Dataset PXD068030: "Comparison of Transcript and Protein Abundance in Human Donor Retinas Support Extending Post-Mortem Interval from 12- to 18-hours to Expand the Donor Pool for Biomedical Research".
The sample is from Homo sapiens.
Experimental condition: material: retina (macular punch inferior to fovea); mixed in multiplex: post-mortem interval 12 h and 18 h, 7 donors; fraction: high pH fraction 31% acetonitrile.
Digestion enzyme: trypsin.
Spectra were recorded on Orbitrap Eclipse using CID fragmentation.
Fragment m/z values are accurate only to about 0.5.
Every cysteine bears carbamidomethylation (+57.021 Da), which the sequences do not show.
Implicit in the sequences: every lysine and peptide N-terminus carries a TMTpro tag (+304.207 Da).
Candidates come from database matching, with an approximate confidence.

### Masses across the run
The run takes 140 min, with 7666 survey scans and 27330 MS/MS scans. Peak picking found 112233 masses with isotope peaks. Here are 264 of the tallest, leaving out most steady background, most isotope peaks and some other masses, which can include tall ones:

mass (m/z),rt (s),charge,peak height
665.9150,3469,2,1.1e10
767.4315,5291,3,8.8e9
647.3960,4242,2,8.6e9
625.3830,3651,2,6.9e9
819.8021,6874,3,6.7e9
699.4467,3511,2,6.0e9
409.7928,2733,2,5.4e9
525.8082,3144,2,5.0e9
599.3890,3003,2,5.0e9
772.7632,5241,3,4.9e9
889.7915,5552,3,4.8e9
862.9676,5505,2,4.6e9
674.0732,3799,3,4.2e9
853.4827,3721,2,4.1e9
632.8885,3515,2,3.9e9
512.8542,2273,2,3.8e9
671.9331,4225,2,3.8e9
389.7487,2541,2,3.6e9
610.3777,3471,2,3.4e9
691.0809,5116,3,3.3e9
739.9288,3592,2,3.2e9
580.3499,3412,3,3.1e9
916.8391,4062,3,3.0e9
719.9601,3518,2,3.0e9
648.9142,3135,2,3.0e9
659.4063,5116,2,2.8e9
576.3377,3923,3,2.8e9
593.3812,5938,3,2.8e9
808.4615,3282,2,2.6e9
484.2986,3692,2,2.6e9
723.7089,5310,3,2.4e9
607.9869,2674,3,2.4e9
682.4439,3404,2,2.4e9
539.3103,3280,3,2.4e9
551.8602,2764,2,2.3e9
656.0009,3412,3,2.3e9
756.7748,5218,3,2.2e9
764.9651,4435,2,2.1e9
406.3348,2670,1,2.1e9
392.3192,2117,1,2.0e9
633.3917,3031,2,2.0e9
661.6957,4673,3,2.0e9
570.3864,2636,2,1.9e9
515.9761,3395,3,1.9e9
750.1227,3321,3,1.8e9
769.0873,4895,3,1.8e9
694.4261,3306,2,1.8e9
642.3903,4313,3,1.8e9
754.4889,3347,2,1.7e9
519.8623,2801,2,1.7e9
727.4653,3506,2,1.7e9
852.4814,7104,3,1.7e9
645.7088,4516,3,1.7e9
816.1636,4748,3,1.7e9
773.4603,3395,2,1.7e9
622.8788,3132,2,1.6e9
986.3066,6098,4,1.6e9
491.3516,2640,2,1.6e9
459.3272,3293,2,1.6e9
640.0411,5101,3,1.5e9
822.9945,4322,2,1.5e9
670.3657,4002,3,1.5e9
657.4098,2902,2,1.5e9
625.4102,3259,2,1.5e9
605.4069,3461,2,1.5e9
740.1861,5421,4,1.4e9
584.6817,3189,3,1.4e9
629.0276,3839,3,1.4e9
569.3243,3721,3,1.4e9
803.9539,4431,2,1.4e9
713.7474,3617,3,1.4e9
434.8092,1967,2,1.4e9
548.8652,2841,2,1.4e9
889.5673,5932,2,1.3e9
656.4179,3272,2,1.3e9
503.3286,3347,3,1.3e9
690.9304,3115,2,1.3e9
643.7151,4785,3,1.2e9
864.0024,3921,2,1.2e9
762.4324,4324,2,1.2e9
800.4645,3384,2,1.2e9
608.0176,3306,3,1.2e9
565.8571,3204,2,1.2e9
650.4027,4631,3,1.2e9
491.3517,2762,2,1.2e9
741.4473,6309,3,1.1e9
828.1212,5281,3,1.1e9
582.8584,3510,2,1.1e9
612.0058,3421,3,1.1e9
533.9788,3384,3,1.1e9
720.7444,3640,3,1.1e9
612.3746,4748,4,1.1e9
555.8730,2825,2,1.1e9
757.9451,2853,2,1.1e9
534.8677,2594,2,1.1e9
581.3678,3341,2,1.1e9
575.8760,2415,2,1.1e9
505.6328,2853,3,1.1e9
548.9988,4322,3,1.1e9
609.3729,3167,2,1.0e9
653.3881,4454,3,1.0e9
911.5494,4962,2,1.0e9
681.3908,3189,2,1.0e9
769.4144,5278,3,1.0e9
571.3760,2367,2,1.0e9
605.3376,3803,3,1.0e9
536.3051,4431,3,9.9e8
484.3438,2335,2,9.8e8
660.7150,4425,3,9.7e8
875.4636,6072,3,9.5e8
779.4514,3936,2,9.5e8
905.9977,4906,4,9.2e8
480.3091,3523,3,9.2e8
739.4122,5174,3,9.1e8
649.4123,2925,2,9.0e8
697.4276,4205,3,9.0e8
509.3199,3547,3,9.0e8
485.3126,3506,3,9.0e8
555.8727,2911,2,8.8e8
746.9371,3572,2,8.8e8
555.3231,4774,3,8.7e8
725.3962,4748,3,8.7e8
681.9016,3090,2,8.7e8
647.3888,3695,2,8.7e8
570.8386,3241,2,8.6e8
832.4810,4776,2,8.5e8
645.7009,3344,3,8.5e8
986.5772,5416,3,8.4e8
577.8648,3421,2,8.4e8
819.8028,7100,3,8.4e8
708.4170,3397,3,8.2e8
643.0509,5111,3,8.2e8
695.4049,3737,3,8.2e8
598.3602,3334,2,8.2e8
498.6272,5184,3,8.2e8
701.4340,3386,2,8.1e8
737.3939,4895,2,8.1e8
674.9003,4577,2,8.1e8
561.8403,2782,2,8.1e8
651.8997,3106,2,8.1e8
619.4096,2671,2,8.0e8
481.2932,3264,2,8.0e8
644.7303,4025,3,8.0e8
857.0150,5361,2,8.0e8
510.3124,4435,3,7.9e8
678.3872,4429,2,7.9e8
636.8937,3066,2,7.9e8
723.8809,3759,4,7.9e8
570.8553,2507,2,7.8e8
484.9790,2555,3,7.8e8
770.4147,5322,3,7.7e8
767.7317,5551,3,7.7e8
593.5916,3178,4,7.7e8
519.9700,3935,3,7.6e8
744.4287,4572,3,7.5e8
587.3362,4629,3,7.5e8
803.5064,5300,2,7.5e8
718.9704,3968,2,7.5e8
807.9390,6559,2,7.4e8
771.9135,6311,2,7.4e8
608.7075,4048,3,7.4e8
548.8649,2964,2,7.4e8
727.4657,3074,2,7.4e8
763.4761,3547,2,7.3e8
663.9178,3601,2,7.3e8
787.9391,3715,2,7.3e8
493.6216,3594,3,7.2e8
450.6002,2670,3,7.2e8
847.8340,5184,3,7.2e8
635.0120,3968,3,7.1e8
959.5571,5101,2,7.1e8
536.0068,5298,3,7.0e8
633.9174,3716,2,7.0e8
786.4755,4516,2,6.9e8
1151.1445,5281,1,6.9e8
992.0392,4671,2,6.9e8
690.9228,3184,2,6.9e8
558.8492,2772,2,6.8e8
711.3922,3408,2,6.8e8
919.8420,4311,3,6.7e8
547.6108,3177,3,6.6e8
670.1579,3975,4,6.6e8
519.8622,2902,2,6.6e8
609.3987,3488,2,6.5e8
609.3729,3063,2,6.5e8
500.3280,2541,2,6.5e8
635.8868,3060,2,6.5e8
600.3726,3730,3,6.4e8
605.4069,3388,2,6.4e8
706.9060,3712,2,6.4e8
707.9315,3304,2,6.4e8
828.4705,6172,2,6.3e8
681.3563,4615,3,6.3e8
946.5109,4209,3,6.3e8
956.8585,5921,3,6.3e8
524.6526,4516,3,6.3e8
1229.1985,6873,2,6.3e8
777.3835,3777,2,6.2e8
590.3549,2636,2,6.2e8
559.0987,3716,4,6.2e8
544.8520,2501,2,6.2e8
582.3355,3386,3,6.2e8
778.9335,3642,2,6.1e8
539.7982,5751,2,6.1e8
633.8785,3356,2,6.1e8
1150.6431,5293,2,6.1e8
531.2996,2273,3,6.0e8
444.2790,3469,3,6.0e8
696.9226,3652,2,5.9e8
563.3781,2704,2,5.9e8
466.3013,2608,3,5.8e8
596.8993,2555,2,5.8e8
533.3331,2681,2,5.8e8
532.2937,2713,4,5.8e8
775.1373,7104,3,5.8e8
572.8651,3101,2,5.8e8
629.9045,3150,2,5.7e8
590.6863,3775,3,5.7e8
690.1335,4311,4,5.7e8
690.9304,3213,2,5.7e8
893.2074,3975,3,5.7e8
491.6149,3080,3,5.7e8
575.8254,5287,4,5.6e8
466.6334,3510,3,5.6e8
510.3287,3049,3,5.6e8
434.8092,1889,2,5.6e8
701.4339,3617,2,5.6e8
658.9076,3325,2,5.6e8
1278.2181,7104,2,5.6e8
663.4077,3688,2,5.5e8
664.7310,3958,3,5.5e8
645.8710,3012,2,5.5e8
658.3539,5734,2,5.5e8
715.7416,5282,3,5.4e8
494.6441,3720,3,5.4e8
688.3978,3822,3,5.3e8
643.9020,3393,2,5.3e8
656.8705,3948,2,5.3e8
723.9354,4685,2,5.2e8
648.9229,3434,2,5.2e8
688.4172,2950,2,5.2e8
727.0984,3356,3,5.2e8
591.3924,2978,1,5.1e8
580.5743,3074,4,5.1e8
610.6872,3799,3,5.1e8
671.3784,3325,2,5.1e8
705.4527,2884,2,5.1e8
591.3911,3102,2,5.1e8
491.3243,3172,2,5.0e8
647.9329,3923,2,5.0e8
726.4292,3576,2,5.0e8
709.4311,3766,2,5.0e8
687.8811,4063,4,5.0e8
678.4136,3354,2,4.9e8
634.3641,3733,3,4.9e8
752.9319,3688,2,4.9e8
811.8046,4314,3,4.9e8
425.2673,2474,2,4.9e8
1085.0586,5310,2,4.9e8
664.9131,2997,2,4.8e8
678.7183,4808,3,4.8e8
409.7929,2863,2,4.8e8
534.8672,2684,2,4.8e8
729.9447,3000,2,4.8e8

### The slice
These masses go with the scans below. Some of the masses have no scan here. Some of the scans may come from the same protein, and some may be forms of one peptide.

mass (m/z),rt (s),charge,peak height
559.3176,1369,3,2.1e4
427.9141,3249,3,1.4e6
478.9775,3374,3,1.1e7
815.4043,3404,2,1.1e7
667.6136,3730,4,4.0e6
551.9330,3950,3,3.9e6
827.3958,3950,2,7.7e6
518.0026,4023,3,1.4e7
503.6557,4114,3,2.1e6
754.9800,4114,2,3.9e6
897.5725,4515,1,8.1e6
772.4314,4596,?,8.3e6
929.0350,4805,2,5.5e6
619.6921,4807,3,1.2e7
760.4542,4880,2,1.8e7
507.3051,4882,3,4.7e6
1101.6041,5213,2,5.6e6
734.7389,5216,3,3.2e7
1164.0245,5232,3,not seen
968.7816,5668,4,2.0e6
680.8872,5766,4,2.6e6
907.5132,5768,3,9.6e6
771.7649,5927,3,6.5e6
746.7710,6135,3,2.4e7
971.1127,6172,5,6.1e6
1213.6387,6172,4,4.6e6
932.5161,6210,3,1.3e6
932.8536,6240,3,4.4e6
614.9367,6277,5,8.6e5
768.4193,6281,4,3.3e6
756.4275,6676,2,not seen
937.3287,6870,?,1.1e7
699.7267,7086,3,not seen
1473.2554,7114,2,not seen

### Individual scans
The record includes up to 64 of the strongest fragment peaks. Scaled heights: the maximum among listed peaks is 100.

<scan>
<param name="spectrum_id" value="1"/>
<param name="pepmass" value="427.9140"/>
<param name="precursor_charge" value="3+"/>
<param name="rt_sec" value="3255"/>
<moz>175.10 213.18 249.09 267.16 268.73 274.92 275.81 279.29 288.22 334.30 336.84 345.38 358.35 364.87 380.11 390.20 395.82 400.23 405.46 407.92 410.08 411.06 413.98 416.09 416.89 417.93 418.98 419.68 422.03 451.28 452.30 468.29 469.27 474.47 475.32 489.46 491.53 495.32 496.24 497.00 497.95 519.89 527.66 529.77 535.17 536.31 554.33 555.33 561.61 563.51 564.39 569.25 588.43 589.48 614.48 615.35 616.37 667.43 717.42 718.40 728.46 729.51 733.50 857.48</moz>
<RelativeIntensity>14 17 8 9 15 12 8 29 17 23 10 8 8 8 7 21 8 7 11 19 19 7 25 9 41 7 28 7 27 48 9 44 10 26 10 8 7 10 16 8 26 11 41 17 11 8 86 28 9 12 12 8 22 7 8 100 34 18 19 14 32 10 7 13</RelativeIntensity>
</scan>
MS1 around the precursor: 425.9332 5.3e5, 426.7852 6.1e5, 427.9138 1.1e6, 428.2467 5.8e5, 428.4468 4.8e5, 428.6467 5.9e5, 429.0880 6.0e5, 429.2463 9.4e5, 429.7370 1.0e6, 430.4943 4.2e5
Labelled peaks: 175.10: y1, 288.22: y2, 213.18: y3(2+), 667.43: y5, 334.30: y5(2+), 407.92: y6(2+), 468.29: b1, 615.35: b2, 728.46: b3, 857.48: b4, 497.95: b5(2+), 554.33: y4 or b6(2+), 422.03: parent-H2O(3+), 469.27: b1 isotope, 616.37: b2 isotope, 729.51: b3 isotope
Putative peptide: YFLEHLR
Probability correct: 0.99
Source protein: Maestro heat-like repeat-containing protein family member 1 (MROH1, Q8NDA8)

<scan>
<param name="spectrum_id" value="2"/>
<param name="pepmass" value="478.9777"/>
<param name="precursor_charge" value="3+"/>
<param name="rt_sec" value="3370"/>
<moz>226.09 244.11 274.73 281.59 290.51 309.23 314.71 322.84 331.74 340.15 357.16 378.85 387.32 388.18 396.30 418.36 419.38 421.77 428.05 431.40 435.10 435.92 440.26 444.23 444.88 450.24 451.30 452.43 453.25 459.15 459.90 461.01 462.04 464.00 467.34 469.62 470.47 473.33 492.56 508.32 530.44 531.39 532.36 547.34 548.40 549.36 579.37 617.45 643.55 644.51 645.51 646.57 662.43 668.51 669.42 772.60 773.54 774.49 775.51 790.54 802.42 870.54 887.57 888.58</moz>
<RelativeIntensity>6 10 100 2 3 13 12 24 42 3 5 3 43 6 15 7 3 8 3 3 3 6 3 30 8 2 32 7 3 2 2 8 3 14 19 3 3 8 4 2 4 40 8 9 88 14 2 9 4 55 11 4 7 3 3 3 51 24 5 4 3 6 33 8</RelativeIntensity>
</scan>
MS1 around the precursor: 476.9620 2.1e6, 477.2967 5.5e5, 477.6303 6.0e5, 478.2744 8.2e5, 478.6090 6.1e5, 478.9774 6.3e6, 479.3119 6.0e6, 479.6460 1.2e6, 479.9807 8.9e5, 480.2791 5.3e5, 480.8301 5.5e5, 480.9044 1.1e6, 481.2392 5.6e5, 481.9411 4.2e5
Labelled peaks: 451.30: y1, 548.40: y2, 274.73: y2(2+), 662.43: y3, 331.74: y3(2+), 396.30: y4(2+), 418.36: b1, 531.39: b2, 644.51: b3, 773.54: b4, 387.32: b4(2+), 887.57: b5, 870.54: b5-NH3, 322.84: b3(2+) or y3-H2O(2+), 444.23: b5(2+) or y5-NH3(2+), 473.33: parent-H2O(3+), 452.43: y1 isotope, 532.36: b2 isotope, 549.36: y2 isotope, 645.51: b3 isotope, 774.49: b4 isotope, 888.58: b5 isotope
Putative peptide: LLLENPK
Probability correct: 0.75
Close rivals: ILIENPK (0.25)
Source protein: Isoleucine--tRNA ligase, cytoplasmic (IARS1, P41252) (or a close relative)

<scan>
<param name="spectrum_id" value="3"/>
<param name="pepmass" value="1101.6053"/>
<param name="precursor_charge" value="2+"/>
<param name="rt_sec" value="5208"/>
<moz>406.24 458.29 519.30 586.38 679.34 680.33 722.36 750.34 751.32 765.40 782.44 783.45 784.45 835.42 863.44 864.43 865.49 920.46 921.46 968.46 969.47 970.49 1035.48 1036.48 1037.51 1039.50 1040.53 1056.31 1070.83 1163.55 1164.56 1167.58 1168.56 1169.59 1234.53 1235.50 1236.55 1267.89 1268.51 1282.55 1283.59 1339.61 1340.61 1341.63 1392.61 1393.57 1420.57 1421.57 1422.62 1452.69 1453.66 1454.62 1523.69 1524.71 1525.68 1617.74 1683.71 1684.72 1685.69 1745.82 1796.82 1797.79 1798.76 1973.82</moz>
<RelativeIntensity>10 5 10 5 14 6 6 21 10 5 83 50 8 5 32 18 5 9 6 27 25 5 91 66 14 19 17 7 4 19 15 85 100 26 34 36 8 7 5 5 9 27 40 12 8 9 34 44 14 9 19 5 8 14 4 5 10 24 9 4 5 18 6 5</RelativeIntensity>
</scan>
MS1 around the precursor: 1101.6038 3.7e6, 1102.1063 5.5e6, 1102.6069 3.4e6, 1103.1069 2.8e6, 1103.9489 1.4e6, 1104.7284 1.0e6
Labelled peaks: 458.29: y4, 586.38: y5, 782.44: y7, 968.46: y8, 1039.50: y9, 1167.58: y11, 1282.55: y12, 1339.61: y13, 1452.69: y14, 1523.69: y15, 1683.71: y16, 1796.82: y17, 406.24: b1, 519.30: b2, 679.34: b3, 750.34: b4, 863.44: b5, 920.46: b6, 1035.48: b7, 1163.55: b9, 1234.53: b10, 1420.57: b11, 765.40: y7-NH3, 722.36: a4, 835.42: a5, 1392.61: a11, 680.33: b3 isotope, 751.32: b4 isotope, 783.45: y7 isotope, 864.43: b5 isotope, 921.46: b6 isotope, 1036.48: b7 isotope, 1164.56: b9 isotope
Putative peptide: TICALGDGAAWPVQGLIR
Probability correct: 0.99
Source protein: NADH dehydrogenase [ubiquinone] flavoprotein 1, mitochondrial (NDUFV1, P49821)

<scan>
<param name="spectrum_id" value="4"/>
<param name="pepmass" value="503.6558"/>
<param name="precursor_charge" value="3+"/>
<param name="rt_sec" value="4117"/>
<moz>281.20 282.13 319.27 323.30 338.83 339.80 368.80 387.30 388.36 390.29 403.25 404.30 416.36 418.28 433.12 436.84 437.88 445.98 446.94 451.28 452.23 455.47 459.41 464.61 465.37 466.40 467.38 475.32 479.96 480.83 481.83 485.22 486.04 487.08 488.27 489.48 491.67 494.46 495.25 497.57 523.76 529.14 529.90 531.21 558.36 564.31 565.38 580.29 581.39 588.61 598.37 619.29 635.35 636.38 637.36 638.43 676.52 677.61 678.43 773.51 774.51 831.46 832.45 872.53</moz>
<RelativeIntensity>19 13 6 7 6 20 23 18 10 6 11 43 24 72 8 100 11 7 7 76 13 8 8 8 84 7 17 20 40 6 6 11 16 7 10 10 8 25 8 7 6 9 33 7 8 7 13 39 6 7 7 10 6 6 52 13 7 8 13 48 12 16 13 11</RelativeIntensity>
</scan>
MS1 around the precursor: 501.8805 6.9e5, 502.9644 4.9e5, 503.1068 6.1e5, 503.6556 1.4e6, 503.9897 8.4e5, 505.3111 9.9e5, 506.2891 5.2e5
Labelled peaks: 451.28: y1, 580.29: y2, 637.36: y3, 319.27: y3(2+), 368.80: y4(2+), 418.28: b1, 531.21: b2, 773.51: b4, 387.30: b4(2+), 872.53: b5, 436.84: b5(2+), 465.37: b6(2+), 529.90: b7(2+), 390.29: a1, 452.23: y1 isotope, 581.39: y2 isotope, 638.43: y3 isotope, 774.51: b4 isotope
Putative peptide: LILEVGEK
Probability correct: 0.99
Source protein: E3 ubiquitin-protein ligase TRIM4 (TRIM4, Q9C037)

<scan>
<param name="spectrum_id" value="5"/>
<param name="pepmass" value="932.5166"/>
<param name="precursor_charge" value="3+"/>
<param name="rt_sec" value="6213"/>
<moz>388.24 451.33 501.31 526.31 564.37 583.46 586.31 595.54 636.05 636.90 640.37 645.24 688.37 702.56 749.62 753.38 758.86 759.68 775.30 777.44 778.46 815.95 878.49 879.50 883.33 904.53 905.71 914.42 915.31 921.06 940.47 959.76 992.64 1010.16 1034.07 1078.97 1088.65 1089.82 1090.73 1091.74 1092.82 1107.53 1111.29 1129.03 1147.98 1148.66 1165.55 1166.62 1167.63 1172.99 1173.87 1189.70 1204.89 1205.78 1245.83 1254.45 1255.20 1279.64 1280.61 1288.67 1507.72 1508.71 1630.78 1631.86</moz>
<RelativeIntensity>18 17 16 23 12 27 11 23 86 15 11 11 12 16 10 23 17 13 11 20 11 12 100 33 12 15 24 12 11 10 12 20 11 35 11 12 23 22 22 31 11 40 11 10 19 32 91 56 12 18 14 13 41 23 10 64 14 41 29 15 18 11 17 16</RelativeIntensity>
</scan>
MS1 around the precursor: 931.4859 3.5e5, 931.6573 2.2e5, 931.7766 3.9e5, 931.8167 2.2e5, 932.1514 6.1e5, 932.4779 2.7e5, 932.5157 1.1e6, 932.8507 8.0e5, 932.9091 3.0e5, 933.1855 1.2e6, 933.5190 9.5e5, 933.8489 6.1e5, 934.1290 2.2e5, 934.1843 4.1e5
Labelled peaks: 388.24: y3, 501.31: y4, 777.44: y6, 940.47: y7, 1165.55: y9, 583.46: y9(2+), 1279.64: y10, 640.37: y10(2+), 1507.72: y12, 959.76: y16(2+), 878.49: b5, 1088.65: b7, 1288.67: b9, 702.56: b10(2+), 758.86: b11(2+), 1630.78: b12, 815.95: b12(2+), 1010.16: b15(2+), 1091.74: b16(2+), 1147.98: b17(2+), 1204.89: b18(2+), 1254.45: b19(2+), 1189.70: b8 or y20(2+), 778.46: y6 isotope, 879.50: b5 isotope, 1166.62: y9 isotope, 1280.61: y10 isotope, 1508.71: y12 isotope, 1631.86: b12 isotope
Putative peptide: IAM[Oxidation]LEPLTVDLNPQYYLLVNR
Probability correct: 0.99
Source protein: KIF-binding protein (KIFBP, Q96EK5)

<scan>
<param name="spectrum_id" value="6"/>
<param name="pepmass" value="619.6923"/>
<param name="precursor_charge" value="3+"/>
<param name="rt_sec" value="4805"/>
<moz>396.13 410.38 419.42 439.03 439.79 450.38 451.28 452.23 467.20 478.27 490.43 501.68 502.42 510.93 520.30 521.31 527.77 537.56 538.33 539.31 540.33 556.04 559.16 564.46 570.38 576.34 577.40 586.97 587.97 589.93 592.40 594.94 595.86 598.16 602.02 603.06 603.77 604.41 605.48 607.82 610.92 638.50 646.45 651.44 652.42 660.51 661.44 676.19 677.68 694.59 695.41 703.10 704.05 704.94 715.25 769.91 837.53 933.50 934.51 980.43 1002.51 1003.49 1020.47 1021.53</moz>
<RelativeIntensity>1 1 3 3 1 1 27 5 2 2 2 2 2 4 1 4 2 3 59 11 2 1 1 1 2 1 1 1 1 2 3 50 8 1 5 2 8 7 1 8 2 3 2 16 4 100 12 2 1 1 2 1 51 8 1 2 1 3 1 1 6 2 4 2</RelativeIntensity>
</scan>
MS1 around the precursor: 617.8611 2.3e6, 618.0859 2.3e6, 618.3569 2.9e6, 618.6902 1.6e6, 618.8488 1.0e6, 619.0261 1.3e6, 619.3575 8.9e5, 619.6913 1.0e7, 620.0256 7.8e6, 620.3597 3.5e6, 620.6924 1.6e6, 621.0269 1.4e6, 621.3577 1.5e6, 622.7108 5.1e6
Labelled peaks: 451.28: y1, 538.33: y2, 651.44: y3, 419.42: y4(2+), 592.40: b3, 933.50: b6, 1020.47: b7, 603.77: b8(2+), 660.51: b9(2+), 704.05: b10(2+), 521.31: y2-NH3, 1002.51: b7-H2O, 594.94: b8-H2O(2+), 452.23: y1 isotope, 539.31: y2 isotope, 652.42: y3 isotope, 934.51: b6 isotope, 1003.49: b7-H2O isotope, 1021.53: b7 isotope
Putative peptide: GTELDLSWISK
Probability correct: 0.99
Source protein: Deoxyribose-phosphate aldolase (DERA, Q9Y315)

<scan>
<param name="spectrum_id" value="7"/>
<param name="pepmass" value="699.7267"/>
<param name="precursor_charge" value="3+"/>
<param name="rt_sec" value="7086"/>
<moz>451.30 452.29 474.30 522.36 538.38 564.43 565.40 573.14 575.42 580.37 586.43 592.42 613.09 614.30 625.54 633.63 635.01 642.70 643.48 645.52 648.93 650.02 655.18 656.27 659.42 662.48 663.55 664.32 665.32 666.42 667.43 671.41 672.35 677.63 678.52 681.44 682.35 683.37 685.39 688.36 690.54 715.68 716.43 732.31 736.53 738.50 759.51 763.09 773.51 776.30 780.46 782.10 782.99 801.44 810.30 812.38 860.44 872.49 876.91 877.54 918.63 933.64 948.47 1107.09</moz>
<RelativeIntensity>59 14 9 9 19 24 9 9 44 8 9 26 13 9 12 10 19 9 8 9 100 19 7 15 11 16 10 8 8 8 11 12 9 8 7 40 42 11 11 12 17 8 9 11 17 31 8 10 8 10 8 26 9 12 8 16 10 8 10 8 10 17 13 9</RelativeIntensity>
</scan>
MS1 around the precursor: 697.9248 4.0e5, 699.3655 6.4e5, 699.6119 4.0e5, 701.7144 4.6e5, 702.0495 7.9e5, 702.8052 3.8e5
Labelled peaks: 474.30: y4, 573.14: y5, 688.36: y6, 801.44: y7, 948.47: y8, 645.52: b3, 716.43: b4, 773.51: b5, 872.49: b6, 575.42: b8(2+), 648.93: b9(2+), 763.09: b11(2+), 812.38: b12(2+), 876.91: b13(2+), 933.64: b14(2+), 682.35: y12-H2O(2+)
Putative peptide: QIVAGVNYFLDVELGR
Probability correct: 0.90
Source protein: Cystatin-C (CST3, P01034)

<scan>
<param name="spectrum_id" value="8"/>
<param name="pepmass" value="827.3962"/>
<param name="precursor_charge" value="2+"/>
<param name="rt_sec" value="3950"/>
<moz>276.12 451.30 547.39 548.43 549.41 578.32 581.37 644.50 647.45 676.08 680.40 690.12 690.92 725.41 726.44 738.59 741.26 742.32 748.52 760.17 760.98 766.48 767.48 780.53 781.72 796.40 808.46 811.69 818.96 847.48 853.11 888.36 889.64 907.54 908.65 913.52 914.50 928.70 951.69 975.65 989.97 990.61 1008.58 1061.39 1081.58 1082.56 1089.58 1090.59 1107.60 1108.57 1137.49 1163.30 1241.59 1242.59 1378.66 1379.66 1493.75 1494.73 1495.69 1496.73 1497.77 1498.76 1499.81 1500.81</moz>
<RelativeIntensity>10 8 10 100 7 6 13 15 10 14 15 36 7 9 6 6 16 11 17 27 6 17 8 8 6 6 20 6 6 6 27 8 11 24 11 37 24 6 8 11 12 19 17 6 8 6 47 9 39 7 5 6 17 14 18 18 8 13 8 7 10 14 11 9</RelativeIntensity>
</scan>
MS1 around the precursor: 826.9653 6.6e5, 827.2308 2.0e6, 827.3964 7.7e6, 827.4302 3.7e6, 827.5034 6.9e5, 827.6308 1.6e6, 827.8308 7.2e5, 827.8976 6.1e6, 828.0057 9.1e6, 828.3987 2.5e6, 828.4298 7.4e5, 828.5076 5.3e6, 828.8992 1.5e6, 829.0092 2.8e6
Labelled peaks: 276.12: y2, 741.26: y6, 888.36: y7, 766.48: b5, 913.52: b6, 1081.58: b8, 1241.59: b9, 1378.66: b10, 690.12: b10(2+), 578.32: b3-H2O, 748.52: b5-H2O, 767.48: b5 isotope, 914.50: b6 isotope, 1082.56: b8 isotope, 1242.59: b9 isotope, 1379.66: b10 isotope
Putative peptide: GFSGIFPACHPC
Probability correct: 0.99
Source protein: Laminin subunit beta-2 (LAMB2, P55268)

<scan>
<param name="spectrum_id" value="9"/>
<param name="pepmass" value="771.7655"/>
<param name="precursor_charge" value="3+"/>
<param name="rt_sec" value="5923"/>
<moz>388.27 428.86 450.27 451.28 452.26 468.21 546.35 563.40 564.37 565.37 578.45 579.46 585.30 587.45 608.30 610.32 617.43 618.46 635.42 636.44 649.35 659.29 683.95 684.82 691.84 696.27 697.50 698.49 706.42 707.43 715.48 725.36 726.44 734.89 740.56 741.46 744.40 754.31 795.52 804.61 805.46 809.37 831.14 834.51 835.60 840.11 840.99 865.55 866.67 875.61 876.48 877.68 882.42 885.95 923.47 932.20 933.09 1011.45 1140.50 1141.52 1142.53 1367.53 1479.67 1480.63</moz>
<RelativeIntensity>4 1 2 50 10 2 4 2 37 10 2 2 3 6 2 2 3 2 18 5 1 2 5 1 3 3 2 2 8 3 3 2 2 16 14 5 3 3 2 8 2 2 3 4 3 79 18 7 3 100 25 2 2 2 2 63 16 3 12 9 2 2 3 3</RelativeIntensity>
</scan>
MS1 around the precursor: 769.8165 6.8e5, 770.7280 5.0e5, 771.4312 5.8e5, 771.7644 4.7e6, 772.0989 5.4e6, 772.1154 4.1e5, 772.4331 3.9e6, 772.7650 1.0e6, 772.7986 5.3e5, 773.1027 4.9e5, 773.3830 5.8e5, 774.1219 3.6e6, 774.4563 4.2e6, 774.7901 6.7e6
Labelled peaks: 451.28: y1, 564.37: y2, 635.42: y3, 706.42: y4, 834.51: y5, 587.45: y8(2+), 696.27: b3, 882.42: b4, 1011.45: b5, 1140.50: b6, 683.95: b8(2+), 1479.67: b9, 740.56: b9(2+), 804.61: b10(2+), 840.11: b11(2+), 875.61: b12(2+), 932.20: b13(2+), 546.35: y2-H2O, 617.43: y3-H2O, 452.26: y1 isotope, 636.44: y3 isotope, 835.60: y5 isotope, 1141.52: b6 isotope, 1480.63: b9 isotope
Putative peptide: LFMWEEPEIQAALK
Probability correct: 0.99
Source protein: C->U-editing enzyme APOBEC-2 (APOBEC2, Q9Y235)

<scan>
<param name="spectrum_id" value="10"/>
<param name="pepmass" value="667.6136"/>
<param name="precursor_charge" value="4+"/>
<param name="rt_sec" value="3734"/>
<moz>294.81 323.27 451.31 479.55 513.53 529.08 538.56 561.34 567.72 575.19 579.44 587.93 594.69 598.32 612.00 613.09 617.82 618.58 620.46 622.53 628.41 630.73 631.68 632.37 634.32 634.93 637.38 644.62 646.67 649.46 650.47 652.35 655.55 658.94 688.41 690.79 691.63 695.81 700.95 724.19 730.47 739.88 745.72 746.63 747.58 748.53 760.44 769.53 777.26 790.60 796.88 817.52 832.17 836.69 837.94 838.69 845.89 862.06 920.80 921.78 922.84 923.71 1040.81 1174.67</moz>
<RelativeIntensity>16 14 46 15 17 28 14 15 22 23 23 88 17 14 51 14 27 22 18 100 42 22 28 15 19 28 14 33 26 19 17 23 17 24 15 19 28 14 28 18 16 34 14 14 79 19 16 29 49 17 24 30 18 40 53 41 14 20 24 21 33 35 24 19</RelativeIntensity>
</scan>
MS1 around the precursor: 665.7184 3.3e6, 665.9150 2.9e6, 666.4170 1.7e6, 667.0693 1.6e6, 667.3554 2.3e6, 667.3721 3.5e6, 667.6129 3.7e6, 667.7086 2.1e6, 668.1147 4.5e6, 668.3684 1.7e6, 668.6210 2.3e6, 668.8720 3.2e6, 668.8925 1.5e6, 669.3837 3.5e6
Labelled peaks: 451.31: y1, 294.81: y2(2+), 760.44: y4, 1174.67: y7, 587.93: y7(2+), 644.62: y8(2+), 700.95: y9(2+), 769.53: y10(2+), 513.53: y10(3+), 862.06: y12(2+), 575.19: y12(3+), 617.82: y13(3+), 688.41: b4, 817.52: b5, 634.32: b9(2+), 690.79: b10(2+), 747.58: b11(2+), 1040.81: b16(2+), 739.88: b17(3+)
Putative peptide: ALAQEQGQHLIPWMGDHK
Probability correct: 0.99
Source protein: Splicing factor, suppressor of white-apricot homolog (SFSWAP, Q12872)

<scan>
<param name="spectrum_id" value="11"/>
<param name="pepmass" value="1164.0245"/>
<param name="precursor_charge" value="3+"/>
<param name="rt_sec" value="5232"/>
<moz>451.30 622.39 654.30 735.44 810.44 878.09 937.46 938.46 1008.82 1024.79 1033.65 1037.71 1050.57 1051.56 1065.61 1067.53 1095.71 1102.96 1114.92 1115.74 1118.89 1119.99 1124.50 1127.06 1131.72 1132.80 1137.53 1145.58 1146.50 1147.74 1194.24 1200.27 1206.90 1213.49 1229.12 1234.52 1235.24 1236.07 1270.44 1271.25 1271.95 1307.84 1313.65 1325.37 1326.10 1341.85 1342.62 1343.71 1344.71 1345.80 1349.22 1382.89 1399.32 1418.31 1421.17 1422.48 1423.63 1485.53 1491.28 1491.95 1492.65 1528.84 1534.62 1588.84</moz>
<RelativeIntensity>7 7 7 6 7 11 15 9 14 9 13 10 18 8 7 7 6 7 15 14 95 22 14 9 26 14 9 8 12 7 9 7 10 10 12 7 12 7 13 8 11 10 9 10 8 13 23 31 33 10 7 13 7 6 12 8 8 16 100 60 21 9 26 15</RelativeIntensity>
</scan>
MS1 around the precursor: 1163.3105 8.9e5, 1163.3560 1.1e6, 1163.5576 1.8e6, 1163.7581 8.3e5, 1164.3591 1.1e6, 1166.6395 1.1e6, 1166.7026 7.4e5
Labelled peaks: -
Putative peptide: none found

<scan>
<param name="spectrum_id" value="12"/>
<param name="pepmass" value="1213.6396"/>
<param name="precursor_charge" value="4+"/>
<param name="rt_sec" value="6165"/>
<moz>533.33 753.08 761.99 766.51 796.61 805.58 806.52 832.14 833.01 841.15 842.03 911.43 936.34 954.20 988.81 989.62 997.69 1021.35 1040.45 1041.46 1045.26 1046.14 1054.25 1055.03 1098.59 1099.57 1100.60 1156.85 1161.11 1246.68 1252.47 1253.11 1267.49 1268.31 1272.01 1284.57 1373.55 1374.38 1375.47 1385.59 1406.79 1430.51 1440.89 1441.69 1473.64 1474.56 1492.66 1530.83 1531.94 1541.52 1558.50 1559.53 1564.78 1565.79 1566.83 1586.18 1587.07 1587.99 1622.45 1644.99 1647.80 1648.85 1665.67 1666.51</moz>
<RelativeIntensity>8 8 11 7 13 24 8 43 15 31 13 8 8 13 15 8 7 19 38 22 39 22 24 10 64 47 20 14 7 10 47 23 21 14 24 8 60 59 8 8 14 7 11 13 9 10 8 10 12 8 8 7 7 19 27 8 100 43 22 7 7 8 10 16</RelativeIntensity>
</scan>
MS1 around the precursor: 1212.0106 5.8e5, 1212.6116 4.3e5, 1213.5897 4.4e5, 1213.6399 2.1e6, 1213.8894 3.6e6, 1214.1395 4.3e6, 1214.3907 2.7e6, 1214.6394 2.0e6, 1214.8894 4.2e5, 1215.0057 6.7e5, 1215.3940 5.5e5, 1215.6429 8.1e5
Labelled peaks: 1098.59: y12, 1530.83: y13, 936.34: y16(2+), 1021.35: y18(2+), 1373.55: y24(2+), 1473.64: y26(2+), 1586.18: y28(2+), 1665.67: y30(2+), 533.33: b2, 911.43: b5, 1040.45: b6, 1385.59: b9, 761.99: b10(2+), 841.15: b12(2+), 954.20: b14(2+), 997.69: b15(2+), 1054.25: b16(2+), 1252.47: b28(3+), 1474.56: b35(3+), 1267.49: y22(2+) or b8-NH3, 1441.69: b23(2+) or b34(3+), 1041.46: b6 isotope, 1099.57: y12 isotope, 1531.94: y13 isotope
Putative peptide: IDSYQEPFTHSAPESIPDTFEDAVNILKPSTIIGVAGAGR
Probability correct: 0.90
Source protein: NAD-dependent malic enzyme, mitochondrial (ME2, P23368)

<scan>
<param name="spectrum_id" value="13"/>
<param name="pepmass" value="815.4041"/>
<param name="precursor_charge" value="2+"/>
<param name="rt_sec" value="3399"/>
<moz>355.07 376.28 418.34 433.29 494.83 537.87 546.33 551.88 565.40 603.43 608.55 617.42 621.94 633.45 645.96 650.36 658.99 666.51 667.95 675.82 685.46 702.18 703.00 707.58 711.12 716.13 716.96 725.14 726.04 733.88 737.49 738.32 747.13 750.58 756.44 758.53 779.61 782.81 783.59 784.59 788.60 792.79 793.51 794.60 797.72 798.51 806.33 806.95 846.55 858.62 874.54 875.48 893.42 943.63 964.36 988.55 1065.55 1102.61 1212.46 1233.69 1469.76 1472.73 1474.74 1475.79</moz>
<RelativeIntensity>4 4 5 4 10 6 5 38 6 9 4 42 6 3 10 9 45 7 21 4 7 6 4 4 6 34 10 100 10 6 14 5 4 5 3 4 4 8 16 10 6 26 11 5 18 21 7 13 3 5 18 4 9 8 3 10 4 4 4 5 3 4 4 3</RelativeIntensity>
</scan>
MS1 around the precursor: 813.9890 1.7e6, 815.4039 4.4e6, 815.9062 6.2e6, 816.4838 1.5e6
Labelled peaks: 756.44: y6, 893.42: y7, 964.36: y8, 1065.55: y9, 1212.46: y10, 418.34: b1, 565.40: b2, 666.51: b3, 737.49: b4, 874.54: b5, 988.55: b6, 494.83: b6(2+), 1102.61: b7, 551.88: b7(2+), 1233.69: b8, 617.42: b8(2+), 667.95: b9(2+), 725.14: b10(2+), 658.99: b9-H2O(2+), 716.13: b10-H2O(2+), 846.55: a5
Putative peptide: LFTAHNNMTNY
Probability correct: 0.99
Source protein: ATP-dependent RNA helicase A (DHX9, Q08211)

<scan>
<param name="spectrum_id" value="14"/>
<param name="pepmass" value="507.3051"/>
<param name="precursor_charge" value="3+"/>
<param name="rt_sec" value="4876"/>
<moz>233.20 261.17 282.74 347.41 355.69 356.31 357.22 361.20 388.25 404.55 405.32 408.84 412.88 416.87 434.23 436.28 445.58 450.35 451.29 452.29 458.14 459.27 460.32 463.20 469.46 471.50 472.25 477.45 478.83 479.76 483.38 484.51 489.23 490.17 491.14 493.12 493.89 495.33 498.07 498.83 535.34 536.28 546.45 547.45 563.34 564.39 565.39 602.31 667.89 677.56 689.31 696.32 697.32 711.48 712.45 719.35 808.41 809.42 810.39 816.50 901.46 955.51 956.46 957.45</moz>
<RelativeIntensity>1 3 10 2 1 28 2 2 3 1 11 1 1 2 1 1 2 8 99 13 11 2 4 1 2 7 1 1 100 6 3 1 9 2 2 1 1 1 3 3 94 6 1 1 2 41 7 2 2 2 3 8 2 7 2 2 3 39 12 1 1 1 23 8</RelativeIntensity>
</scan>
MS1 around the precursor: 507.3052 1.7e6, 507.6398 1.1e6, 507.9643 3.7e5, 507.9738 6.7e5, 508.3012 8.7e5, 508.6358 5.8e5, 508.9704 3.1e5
Labelled peaks: 451.29: y1, 564.39: y2, 282.74: y2(2+), 711.48: y3, 356.31: y3(2+), 696.32: b3, 809.42: b4, 405.32: b4(2+), 956.46: b5, 478.83: b5(2+), 565.39: y2 isotope, 697.32: b3 isotope, 712.45: y3 isotope, 810.39: b4 isotope, 957.45: b5 isotope
Putative peptide: FDEIFLK
Probability correct: 0.99
Source protein: Epidermal growth factor receptor substrate 15-like 1 (EPS15L1, Q9UBC2)

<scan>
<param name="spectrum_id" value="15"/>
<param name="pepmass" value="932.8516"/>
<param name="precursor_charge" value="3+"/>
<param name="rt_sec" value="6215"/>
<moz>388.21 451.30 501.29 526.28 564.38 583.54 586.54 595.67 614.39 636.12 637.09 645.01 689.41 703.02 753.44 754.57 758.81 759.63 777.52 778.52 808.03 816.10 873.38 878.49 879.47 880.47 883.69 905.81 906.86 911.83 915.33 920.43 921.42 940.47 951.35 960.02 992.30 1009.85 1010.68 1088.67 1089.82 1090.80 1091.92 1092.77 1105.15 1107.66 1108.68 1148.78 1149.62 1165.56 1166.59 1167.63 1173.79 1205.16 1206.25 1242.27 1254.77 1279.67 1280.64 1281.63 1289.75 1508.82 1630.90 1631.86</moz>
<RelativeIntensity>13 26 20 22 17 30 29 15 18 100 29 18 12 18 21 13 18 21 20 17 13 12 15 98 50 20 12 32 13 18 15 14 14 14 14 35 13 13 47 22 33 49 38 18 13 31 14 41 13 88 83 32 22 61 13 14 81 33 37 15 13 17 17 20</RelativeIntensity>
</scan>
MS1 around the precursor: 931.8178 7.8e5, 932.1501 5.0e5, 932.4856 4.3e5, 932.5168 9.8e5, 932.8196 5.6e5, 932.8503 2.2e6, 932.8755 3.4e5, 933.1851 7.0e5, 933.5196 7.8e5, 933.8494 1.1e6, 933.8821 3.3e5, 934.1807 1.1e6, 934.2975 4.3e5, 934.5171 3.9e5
Labelled peaks: 388.21: y3, 501.29: y4, 614.39: y5, 777.52: y6, 940.47: y7, 1166.59: y9, 1280.64: y10, 1508.82: y12, 911.83: y15(2+), 960.02: y16(2+), 878.49: b5, 1088.67: b7, 645.01: b9(2+), 758.81: b11(2+), 1630.90: b12, 816.10: b12(2+), 1010.68: b15(2+), 1148.78: b17(2+), 1205.16: b18(2+), 1254.77: b19(2+), 879.47: b5 isotope, 1167.63: y9 isotope, 1281.63: y10 isotope, 1631.86: b12 isotope
Putative peptide: IAM[Oxidation]LEPLTVDLNPQ[Deamidated]YYLLVNR
Probability correct: 0.45
Close rivals: IAM[Oxidation]LEPLTVDLN[Deamidated]PQYYLLVNR (0.40)
Source protein: KIF-binding protein (KIFBP, Q96EK5)

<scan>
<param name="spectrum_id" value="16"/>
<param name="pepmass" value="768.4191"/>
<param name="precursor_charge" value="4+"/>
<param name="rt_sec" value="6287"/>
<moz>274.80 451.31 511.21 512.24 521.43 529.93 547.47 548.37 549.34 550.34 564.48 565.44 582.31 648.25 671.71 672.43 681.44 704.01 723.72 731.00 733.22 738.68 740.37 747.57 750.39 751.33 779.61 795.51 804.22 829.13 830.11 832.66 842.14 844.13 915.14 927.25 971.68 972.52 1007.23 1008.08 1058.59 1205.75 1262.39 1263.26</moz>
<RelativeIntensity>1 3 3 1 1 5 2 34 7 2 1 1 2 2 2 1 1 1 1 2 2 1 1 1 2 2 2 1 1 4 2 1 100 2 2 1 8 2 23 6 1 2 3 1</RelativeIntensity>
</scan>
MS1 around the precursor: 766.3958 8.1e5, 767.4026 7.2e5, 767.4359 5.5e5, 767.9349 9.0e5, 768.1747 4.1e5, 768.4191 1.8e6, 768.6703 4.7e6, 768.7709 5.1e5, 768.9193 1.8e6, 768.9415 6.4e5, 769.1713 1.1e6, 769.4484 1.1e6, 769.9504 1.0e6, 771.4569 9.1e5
Labelled peaks: 451.31: y1, 548.37: y2, 529.93: y7(2+), 829.13: b12(2+), 915.14: b14(2+), 971.68: b15(2+), 1007.23: b16(2+), 1262.39: b21(2+), 549.34: y2 isotope
Putative peptide: LALVHDMAECIVGDIAPADNIPK
Probability correct: 0.90
Source protein: 5'-deoxynucleotidase HDDC2 (HDDC2, Q7Z4H3)

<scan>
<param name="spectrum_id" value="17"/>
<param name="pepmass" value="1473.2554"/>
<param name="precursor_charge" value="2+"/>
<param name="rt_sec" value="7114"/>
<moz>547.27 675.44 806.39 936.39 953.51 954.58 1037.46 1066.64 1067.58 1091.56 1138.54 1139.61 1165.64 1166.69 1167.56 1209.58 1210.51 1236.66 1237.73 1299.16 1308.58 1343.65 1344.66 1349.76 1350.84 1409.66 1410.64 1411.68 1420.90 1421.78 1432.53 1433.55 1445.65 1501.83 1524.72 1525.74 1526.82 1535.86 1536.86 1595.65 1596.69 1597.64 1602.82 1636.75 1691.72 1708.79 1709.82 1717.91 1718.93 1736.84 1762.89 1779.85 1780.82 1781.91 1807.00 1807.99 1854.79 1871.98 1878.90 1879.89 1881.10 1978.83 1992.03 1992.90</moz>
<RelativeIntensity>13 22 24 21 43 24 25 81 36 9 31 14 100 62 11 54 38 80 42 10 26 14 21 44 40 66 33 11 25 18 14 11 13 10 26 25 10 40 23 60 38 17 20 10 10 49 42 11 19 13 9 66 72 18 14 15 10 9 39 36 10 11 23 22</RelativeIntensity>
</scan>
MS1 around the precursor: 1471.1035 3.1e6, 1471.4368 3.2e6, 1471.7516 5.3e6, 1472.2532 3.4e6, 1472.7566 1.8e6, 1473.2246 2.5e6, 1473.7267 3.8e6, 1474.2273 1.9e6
Labelled peaks: 936.39: y8, 1037.46: y9, 1138.54: y10, 1209.58: y11, 1308.58: y12, 1409.66: y13, 1524.72: y14, 1595.65: y15, 1708.79: y16, 1779.85: y17, 1878.90: y18, 1992.03: y19, 547.27: b2, 675.44: b3, 806.39: b4, 953.51: b5, 1066.64: b6, 1165.64: b7, 1236.66: b8, 1349.76: b9, 1420.90: b10, 1535.86: b11, 1636.75: b12, 1807.00: b14, 1691.72: y16-NH3, 1762.89: y17-NH3, 1717.91: b13-H2O, 1718.93: b13-NH3, 954.58: b5 isotope, 1067.58: b6 isotope, 1139.61: y10 isotope, 1166.69: b7 isotope, 1210.51: y11 isotope, 1237.73: b8 isotope, 1350.84: b9 isotope, 1410.64: y13 isotope, 1421.78: b10 isotope, 1525.74: y14 isotope, 1536.86: b11 isotope, 1596.69: y15 isotope, 1709.82: y16 isotope, 1780.82: y17 isotope, 1807.99: b14 isotope, 1879.89: y18 isotope, 1992.90: y19 isotope
Putative peptide: LEQMFLVALADTVATTSTELDESR isolated at M+1
Probability correct: 0.70
Source protein: DmX-like protein 2 (DMXL2, Q8TDJ6), if the peptide is right

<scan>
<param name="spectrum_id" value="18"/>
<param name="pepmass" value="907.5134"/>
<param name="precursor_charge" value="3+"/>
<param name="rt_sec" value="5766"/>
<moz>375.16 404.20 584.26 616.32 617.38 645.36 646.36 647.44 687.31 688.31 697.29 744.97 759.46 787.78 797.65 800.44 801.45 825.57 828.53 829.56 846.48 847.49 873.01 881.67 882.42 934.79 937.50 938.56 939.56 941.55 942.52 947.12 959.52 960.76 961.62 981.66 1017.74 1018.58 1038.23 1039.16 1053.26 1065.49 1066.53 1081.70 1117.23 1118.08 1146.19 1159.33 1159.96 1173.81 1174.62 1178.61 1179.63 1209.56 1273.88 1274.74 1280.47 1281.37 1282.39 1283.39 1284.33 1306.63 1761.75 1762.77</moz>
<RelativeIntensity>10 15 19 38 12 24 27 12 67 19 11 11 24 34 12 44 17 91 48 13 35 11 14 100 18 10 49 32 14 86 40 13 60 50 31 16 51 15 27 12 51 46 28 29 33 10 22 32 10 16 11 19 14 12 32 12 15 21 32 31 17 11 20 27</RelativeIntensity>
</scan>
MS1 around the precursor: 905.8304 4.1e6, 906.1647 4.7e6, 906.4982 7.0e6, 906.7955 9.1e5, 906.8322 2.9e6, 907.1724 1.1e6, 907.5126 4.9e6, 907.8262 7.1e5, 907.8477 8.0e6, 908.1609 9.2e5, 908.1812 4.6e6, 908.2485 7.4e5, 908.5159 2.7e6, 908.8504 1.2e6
Labelled peaks: 375.16: y3, 616.32: y6, 687.31: y7, 800.44: y8, 937.50: y9, 1065.49: y10, 1178.61: y11, 1306.63: y12, 797.65: y15(2+), 1761.75: y17, 881.67: y17(2+), 981.66: y19(2+), 1038.23: y20(2+), 1159.33: y22(2+), 404.20: b1, 646.36: b3, 759.46: b4, 846.48: b5, 959.52: b6, 828.53: b13(2+), 1017.74: b16(2+), 1053.26: b17(2+), 1081.70: b18(2+), 1117.23: b19(2+), 1173.81: b20(2+), 1209.56: b21(2+), 1273.88: b22(2+), 744.97: y14-H2O(2+), 941.55: b6-H2O, 645.36: y12-NH3(2+) or y12-H2O(2+), 617.38: y6 isotope, 647.44: b3 isotope, 688.31: y7 isotope, 801.45: y8 isotope, 847.49: b5 isotope, 938.56: y9 isotope, 942.52: b6-H2O isotope, 1066.53: y10 isotope, 1179.63: y11 isotope
Putative peptide: VLELSIPASAEQIQHLAGAIAER
Probability correct: 0.99
Source protein: Laminin subunit beta-2 (LAMB2, P55268)

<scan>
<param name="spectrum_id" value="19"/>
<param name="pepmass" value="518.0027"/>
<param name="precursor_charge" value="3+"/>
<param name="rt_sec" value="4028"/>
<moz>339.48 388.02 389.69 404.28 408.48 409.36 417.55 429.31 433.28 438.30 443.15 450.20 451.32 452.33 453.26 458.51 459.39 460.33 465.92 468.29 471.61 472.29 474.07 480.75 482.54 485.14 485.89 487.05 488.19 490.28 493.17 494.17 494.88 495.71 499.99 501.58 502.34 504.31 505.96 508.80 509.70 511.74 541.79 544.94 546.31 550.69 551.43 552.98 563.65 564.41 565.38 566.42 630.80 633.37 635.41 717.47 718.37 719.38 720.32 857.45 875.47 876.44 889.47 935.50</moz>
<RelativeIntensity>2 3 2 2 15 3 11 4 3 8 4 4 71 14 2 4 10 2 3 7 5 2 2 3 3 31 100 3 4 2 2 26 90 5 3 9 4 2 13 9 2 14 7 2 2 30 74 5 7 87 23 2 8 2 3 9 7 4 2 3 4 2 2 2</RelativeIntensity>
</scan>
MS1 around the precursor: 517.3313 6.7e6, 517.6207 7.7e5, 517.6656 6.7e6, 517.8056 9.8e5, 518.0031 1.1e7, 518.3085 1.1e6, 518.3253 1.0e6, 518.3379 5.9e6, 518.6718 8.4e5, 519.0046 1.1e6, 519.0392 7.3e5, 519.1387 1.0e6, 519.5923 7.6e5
Labelled peaks: 451.32: y1, 564.41: y2, 404.28: b1, 875.47: b5, 438.30: b5(2+), 494.88: b6(2+), 551.43: b7(2+), 433.28: y1-H2O, 485.89: b6-H2O(2+), 504.31: a2, 452.33: y1 isotope, 565.38: y2 isotope, 876.44: b5 isotope
Putative peptide: VQLETIIK
Probability correct: 0.98
Source protein: Epidermal growth factor receptor substrate 15-like 1 (EPS15L1, Q9UBC2)

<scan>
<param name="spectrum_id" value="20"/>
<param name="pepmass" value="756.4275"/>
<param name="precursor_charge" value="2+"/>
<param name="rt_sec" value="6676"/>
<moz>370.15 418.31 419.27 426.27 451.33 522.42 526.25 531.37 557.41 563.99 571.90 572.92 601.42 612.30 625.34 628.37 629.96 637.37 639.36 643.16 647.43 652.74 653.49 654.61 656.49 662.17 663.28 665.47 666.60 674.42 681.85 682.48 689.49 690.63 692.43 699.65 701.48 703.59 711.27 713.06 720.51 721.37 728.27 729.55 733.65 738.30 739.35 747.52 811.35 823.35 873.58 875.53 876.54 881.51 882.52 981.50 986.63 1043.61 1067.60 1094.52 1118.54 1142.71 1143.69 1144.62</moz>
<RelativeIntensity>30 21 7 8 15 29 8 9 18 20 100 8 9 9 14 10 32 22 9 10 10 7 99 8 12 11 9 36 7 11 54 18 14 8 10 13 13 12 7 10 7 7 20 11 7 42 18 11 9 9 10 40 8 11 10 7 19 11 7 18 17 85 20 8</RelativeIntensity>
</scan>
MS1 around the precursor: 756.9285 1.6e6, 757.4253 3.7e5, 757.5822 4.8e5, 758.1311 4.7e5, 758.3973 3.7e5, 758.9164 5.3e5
Labelled peaks: 370.15: y3, 526.25: y5, 639.36: y6, 811.35: y8, 981.50: y10, 1094.52: y11, 418.31: b1, 531.37: b2, 701.48: b4, 873.58: b6, 986.63: b7, 1043.61: b8, 1142.71: b9, 747.52: parent-H2O(2+), 419.27: b1 isotope, 1143.69: b9 isotope
Putative peptide: ILGLGDLGVYGM
Probability correct: 0.99
Source protein: NAD-dependent malic enzyme, mitochondrial (ME2, P23368)

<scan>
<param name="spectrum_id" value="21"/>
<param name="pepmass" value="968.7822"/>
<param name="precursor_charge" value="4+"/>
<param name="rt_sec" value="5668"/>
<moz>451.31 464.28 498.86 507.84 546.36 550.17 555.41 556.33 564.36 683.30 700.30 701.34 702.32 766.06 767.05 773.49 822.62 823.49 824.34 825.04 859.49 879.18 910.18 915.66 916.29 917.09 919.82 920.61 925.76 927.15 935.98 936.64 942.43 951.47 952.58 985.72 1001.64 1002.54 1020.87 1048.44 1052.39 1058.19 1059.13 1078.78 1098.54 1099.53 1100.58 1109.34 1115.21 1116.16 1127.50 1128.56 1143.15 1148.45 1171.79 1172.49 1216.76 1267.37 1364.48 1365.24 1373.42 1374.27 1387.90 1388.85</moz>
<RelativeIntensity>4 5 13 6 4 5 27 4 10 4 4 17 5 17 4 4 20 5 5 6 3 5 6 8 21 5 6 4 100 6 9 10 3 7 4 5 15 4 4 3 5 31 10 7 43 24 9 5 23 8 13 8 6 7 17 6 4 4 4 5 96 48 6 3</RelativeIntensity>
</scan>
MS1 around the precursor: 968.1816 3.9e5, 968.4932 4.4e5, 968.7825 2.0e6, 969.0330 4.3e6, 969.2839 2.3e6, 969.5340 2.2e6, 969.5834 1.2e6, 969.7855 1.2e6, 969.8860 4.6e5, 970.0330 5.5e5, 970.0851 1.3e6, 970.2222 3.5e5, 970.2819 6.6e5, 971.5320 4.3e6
Relative to scan 12, the neutral mass is about 979.43 Da lighter. Recurring here: that scan's y12, y16(2+) and y24(2+). Moved by the same mass, divided by the ion's charge: that scan's b16(2+) to 564.36 (b8(2+) here), b28(3+) to 925.76 (b20(3+) here).
Labelled peaks: 700.30: y8, 1098.54: y12, 766.06: y13(2+), 822.62: y14(2+), 935.98: y16(2+), 985.72: y17(2+), 1078.78: y19(2+), 1143.15: y20(2+), 1216.76: y21(2+), 1267.37: y22(2+), 1373.42: y24(2+), 701.34: b4, 1127.50: b8, 564.36: b8(2+), 1387.90: b20(2+), 925.76: b20(3+), 498.86: b7-H2O(2+), 555.41: b8-H2O(2+), 1001.64: y11 or b16(2+), 1115.21: b18(2+) or b26(3+), 1171.79: b19(2+) or b28(3+), 702.32: b4 isotope, 1099.53: y12 isotope, 1128.56: b8 isotope
Putative peptide: THSAPESIPDTFEDAVNILKPSTIIGVAGAGR
Probability correct: 0.99
Source protein: NAD-dependent malic enzyme, mitochondrial (ME2, P23368)

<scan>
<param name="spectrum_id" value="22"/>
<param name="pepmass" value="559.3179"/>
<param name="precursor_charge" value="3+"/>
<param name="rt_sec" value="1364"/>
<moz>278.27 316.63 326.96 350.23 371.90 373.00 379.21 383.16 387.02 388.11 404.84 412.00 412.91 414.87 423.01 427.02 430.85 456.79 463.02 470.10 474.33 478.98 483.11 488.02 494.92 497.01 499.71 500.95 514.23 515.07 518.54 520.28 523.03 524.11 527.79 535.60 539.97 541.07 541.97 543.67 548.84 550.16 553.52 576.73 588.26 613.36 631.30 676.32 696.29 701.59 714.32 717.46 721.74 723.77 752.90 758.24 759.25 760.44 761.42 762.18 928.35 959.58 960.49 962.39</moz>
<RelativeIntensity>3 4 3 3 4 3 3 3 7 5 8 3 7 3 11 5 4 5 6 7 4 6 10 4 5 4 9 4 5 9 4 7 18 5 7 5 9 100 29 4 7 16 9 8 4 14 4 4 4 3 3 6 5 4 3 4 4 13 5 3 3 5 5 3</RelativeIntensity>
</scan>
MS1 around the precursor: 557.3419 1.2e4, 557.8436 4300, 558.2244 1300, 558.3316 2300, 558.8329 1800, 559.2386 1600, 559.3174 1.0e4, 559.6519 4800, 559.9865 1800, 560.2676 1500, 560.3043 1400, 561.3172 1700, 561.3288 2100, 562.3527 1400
Labelled peaks: -
Putative peptide: unidentified

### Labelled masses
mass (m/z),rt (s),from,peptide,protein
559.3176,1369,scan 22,unknown,-
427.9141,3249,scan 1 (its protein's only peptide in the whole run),YFLEHLR,MROH1 (rests on one peptide)
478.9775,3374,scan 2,LLLENPK (I or L uncertain),IARS1 (or a close relative)
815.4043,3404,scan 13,LFTAHNNMTNY,DHX9
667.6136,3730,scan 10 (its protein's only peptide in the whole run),ALAQEQGQHLIPWMGDHK,SFSWAP (rests on one peptide)
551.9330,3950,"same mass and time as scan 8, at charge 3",GFSGIFPACHPC,LAMB2
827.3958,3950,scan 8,GFSGIFPACHPC,LAMB2
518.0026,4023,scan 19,VQLETIIK,EPS15L1
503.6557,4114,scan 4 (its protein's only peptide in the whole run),LILEVGEK,TRIM4 (rests on one peptide)
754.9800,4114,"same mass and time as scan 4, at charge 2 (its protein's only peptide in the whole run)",LILEVGEK,TRIM4 (rests on one peptide)
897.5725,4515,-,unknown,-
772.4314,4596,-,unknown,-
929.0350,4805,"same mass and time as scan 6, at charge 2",GTELDLSWISK,DERA
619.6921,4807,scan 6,GTELDLSWISK,DERA
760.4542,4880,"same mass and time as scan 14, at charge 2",FDEIFLK,EPS15L1
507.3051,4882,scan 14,FDEIFLK,EPS15L1
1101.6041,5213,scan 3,TICALGDGAAWPVQGLIR,NDUFV1
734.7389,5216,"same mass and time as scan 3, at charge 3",TICALGDGAAWPVQGLIR,NDUFV1
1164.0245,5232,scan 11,unknown,-
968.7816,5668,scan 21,THSAPESIPDTFEDAVNILKPSTIIGVAGAGR,ME2
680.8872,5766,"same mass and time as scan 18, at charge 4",VLELSIPASAEQIQHLAGAIAER,LAMB2
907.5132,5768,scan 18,VLELSIPASAEQIQHLAGAIAER,LAMB2
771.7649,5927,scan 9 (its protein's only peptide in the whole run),LFMWEEPEIQAALK,APOBEC2 (rests on one peptide)
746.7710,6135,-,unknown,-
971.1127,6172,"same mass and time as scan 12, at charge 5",IDSYQEPFTHSAPESIPDTFEDAVNILKPSTIIGVAGAGR,ME2
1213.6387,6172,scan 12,IDSYQEPFTHSAPESIPDTFEDAVNILKPSTIIGVAGAGR,ME2
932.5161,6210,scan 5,IAM[Oxidation]LEPLTVDLNPQYYLLVNR,KIFBP
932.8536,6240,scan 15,IAM[Oxidation]LEPLTVDLNPQ[Deamidated]YYLLVNR (uncertain),KIFBP
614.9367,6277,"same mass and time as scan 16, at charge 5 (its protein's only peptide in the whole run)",LALVHDMAECIVGDIAPADNIPK,HDDC2 (rests on one peptide)
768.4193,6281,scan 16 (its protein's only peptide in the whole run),LALVHDMAECIVGDIAPADNIPK,HDDC2 (rests on one peptide)
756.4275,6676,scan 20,ILGLGDLGVYGM,ME2
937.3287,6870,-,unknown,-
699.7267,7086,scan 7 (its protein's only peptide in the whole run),QIVAGVNYFLDVELGR,CST3 (rests on one peptide)
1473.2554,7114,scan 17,LEQMFLVALADTVATTSTELDESR isolated at M+1 (uncertain),"DMXL2, if the peptide is right"

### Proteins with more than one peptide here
- Scans 8 and 18: 2 peptides of Laminin subunit beta-2 (LAMB2, P55268). These scans cover residues 1179-1190 and 1540-1562 of its 1798 residues.
- Scans 12, 20 and 21: 3 peptides of NAD-dependent malic enzyme, mitochondrial (ME2, P23368). These scans cover residues 166-177 and 358-397 of its 584 residues.
- Scans 14 and 19: 2 peptides of Epidermal growth factor receptor substrate 15-like 1 (EPS15L1, Q9UBC2). These scans cover residues 279-285 and 524-531 of its 864 residues.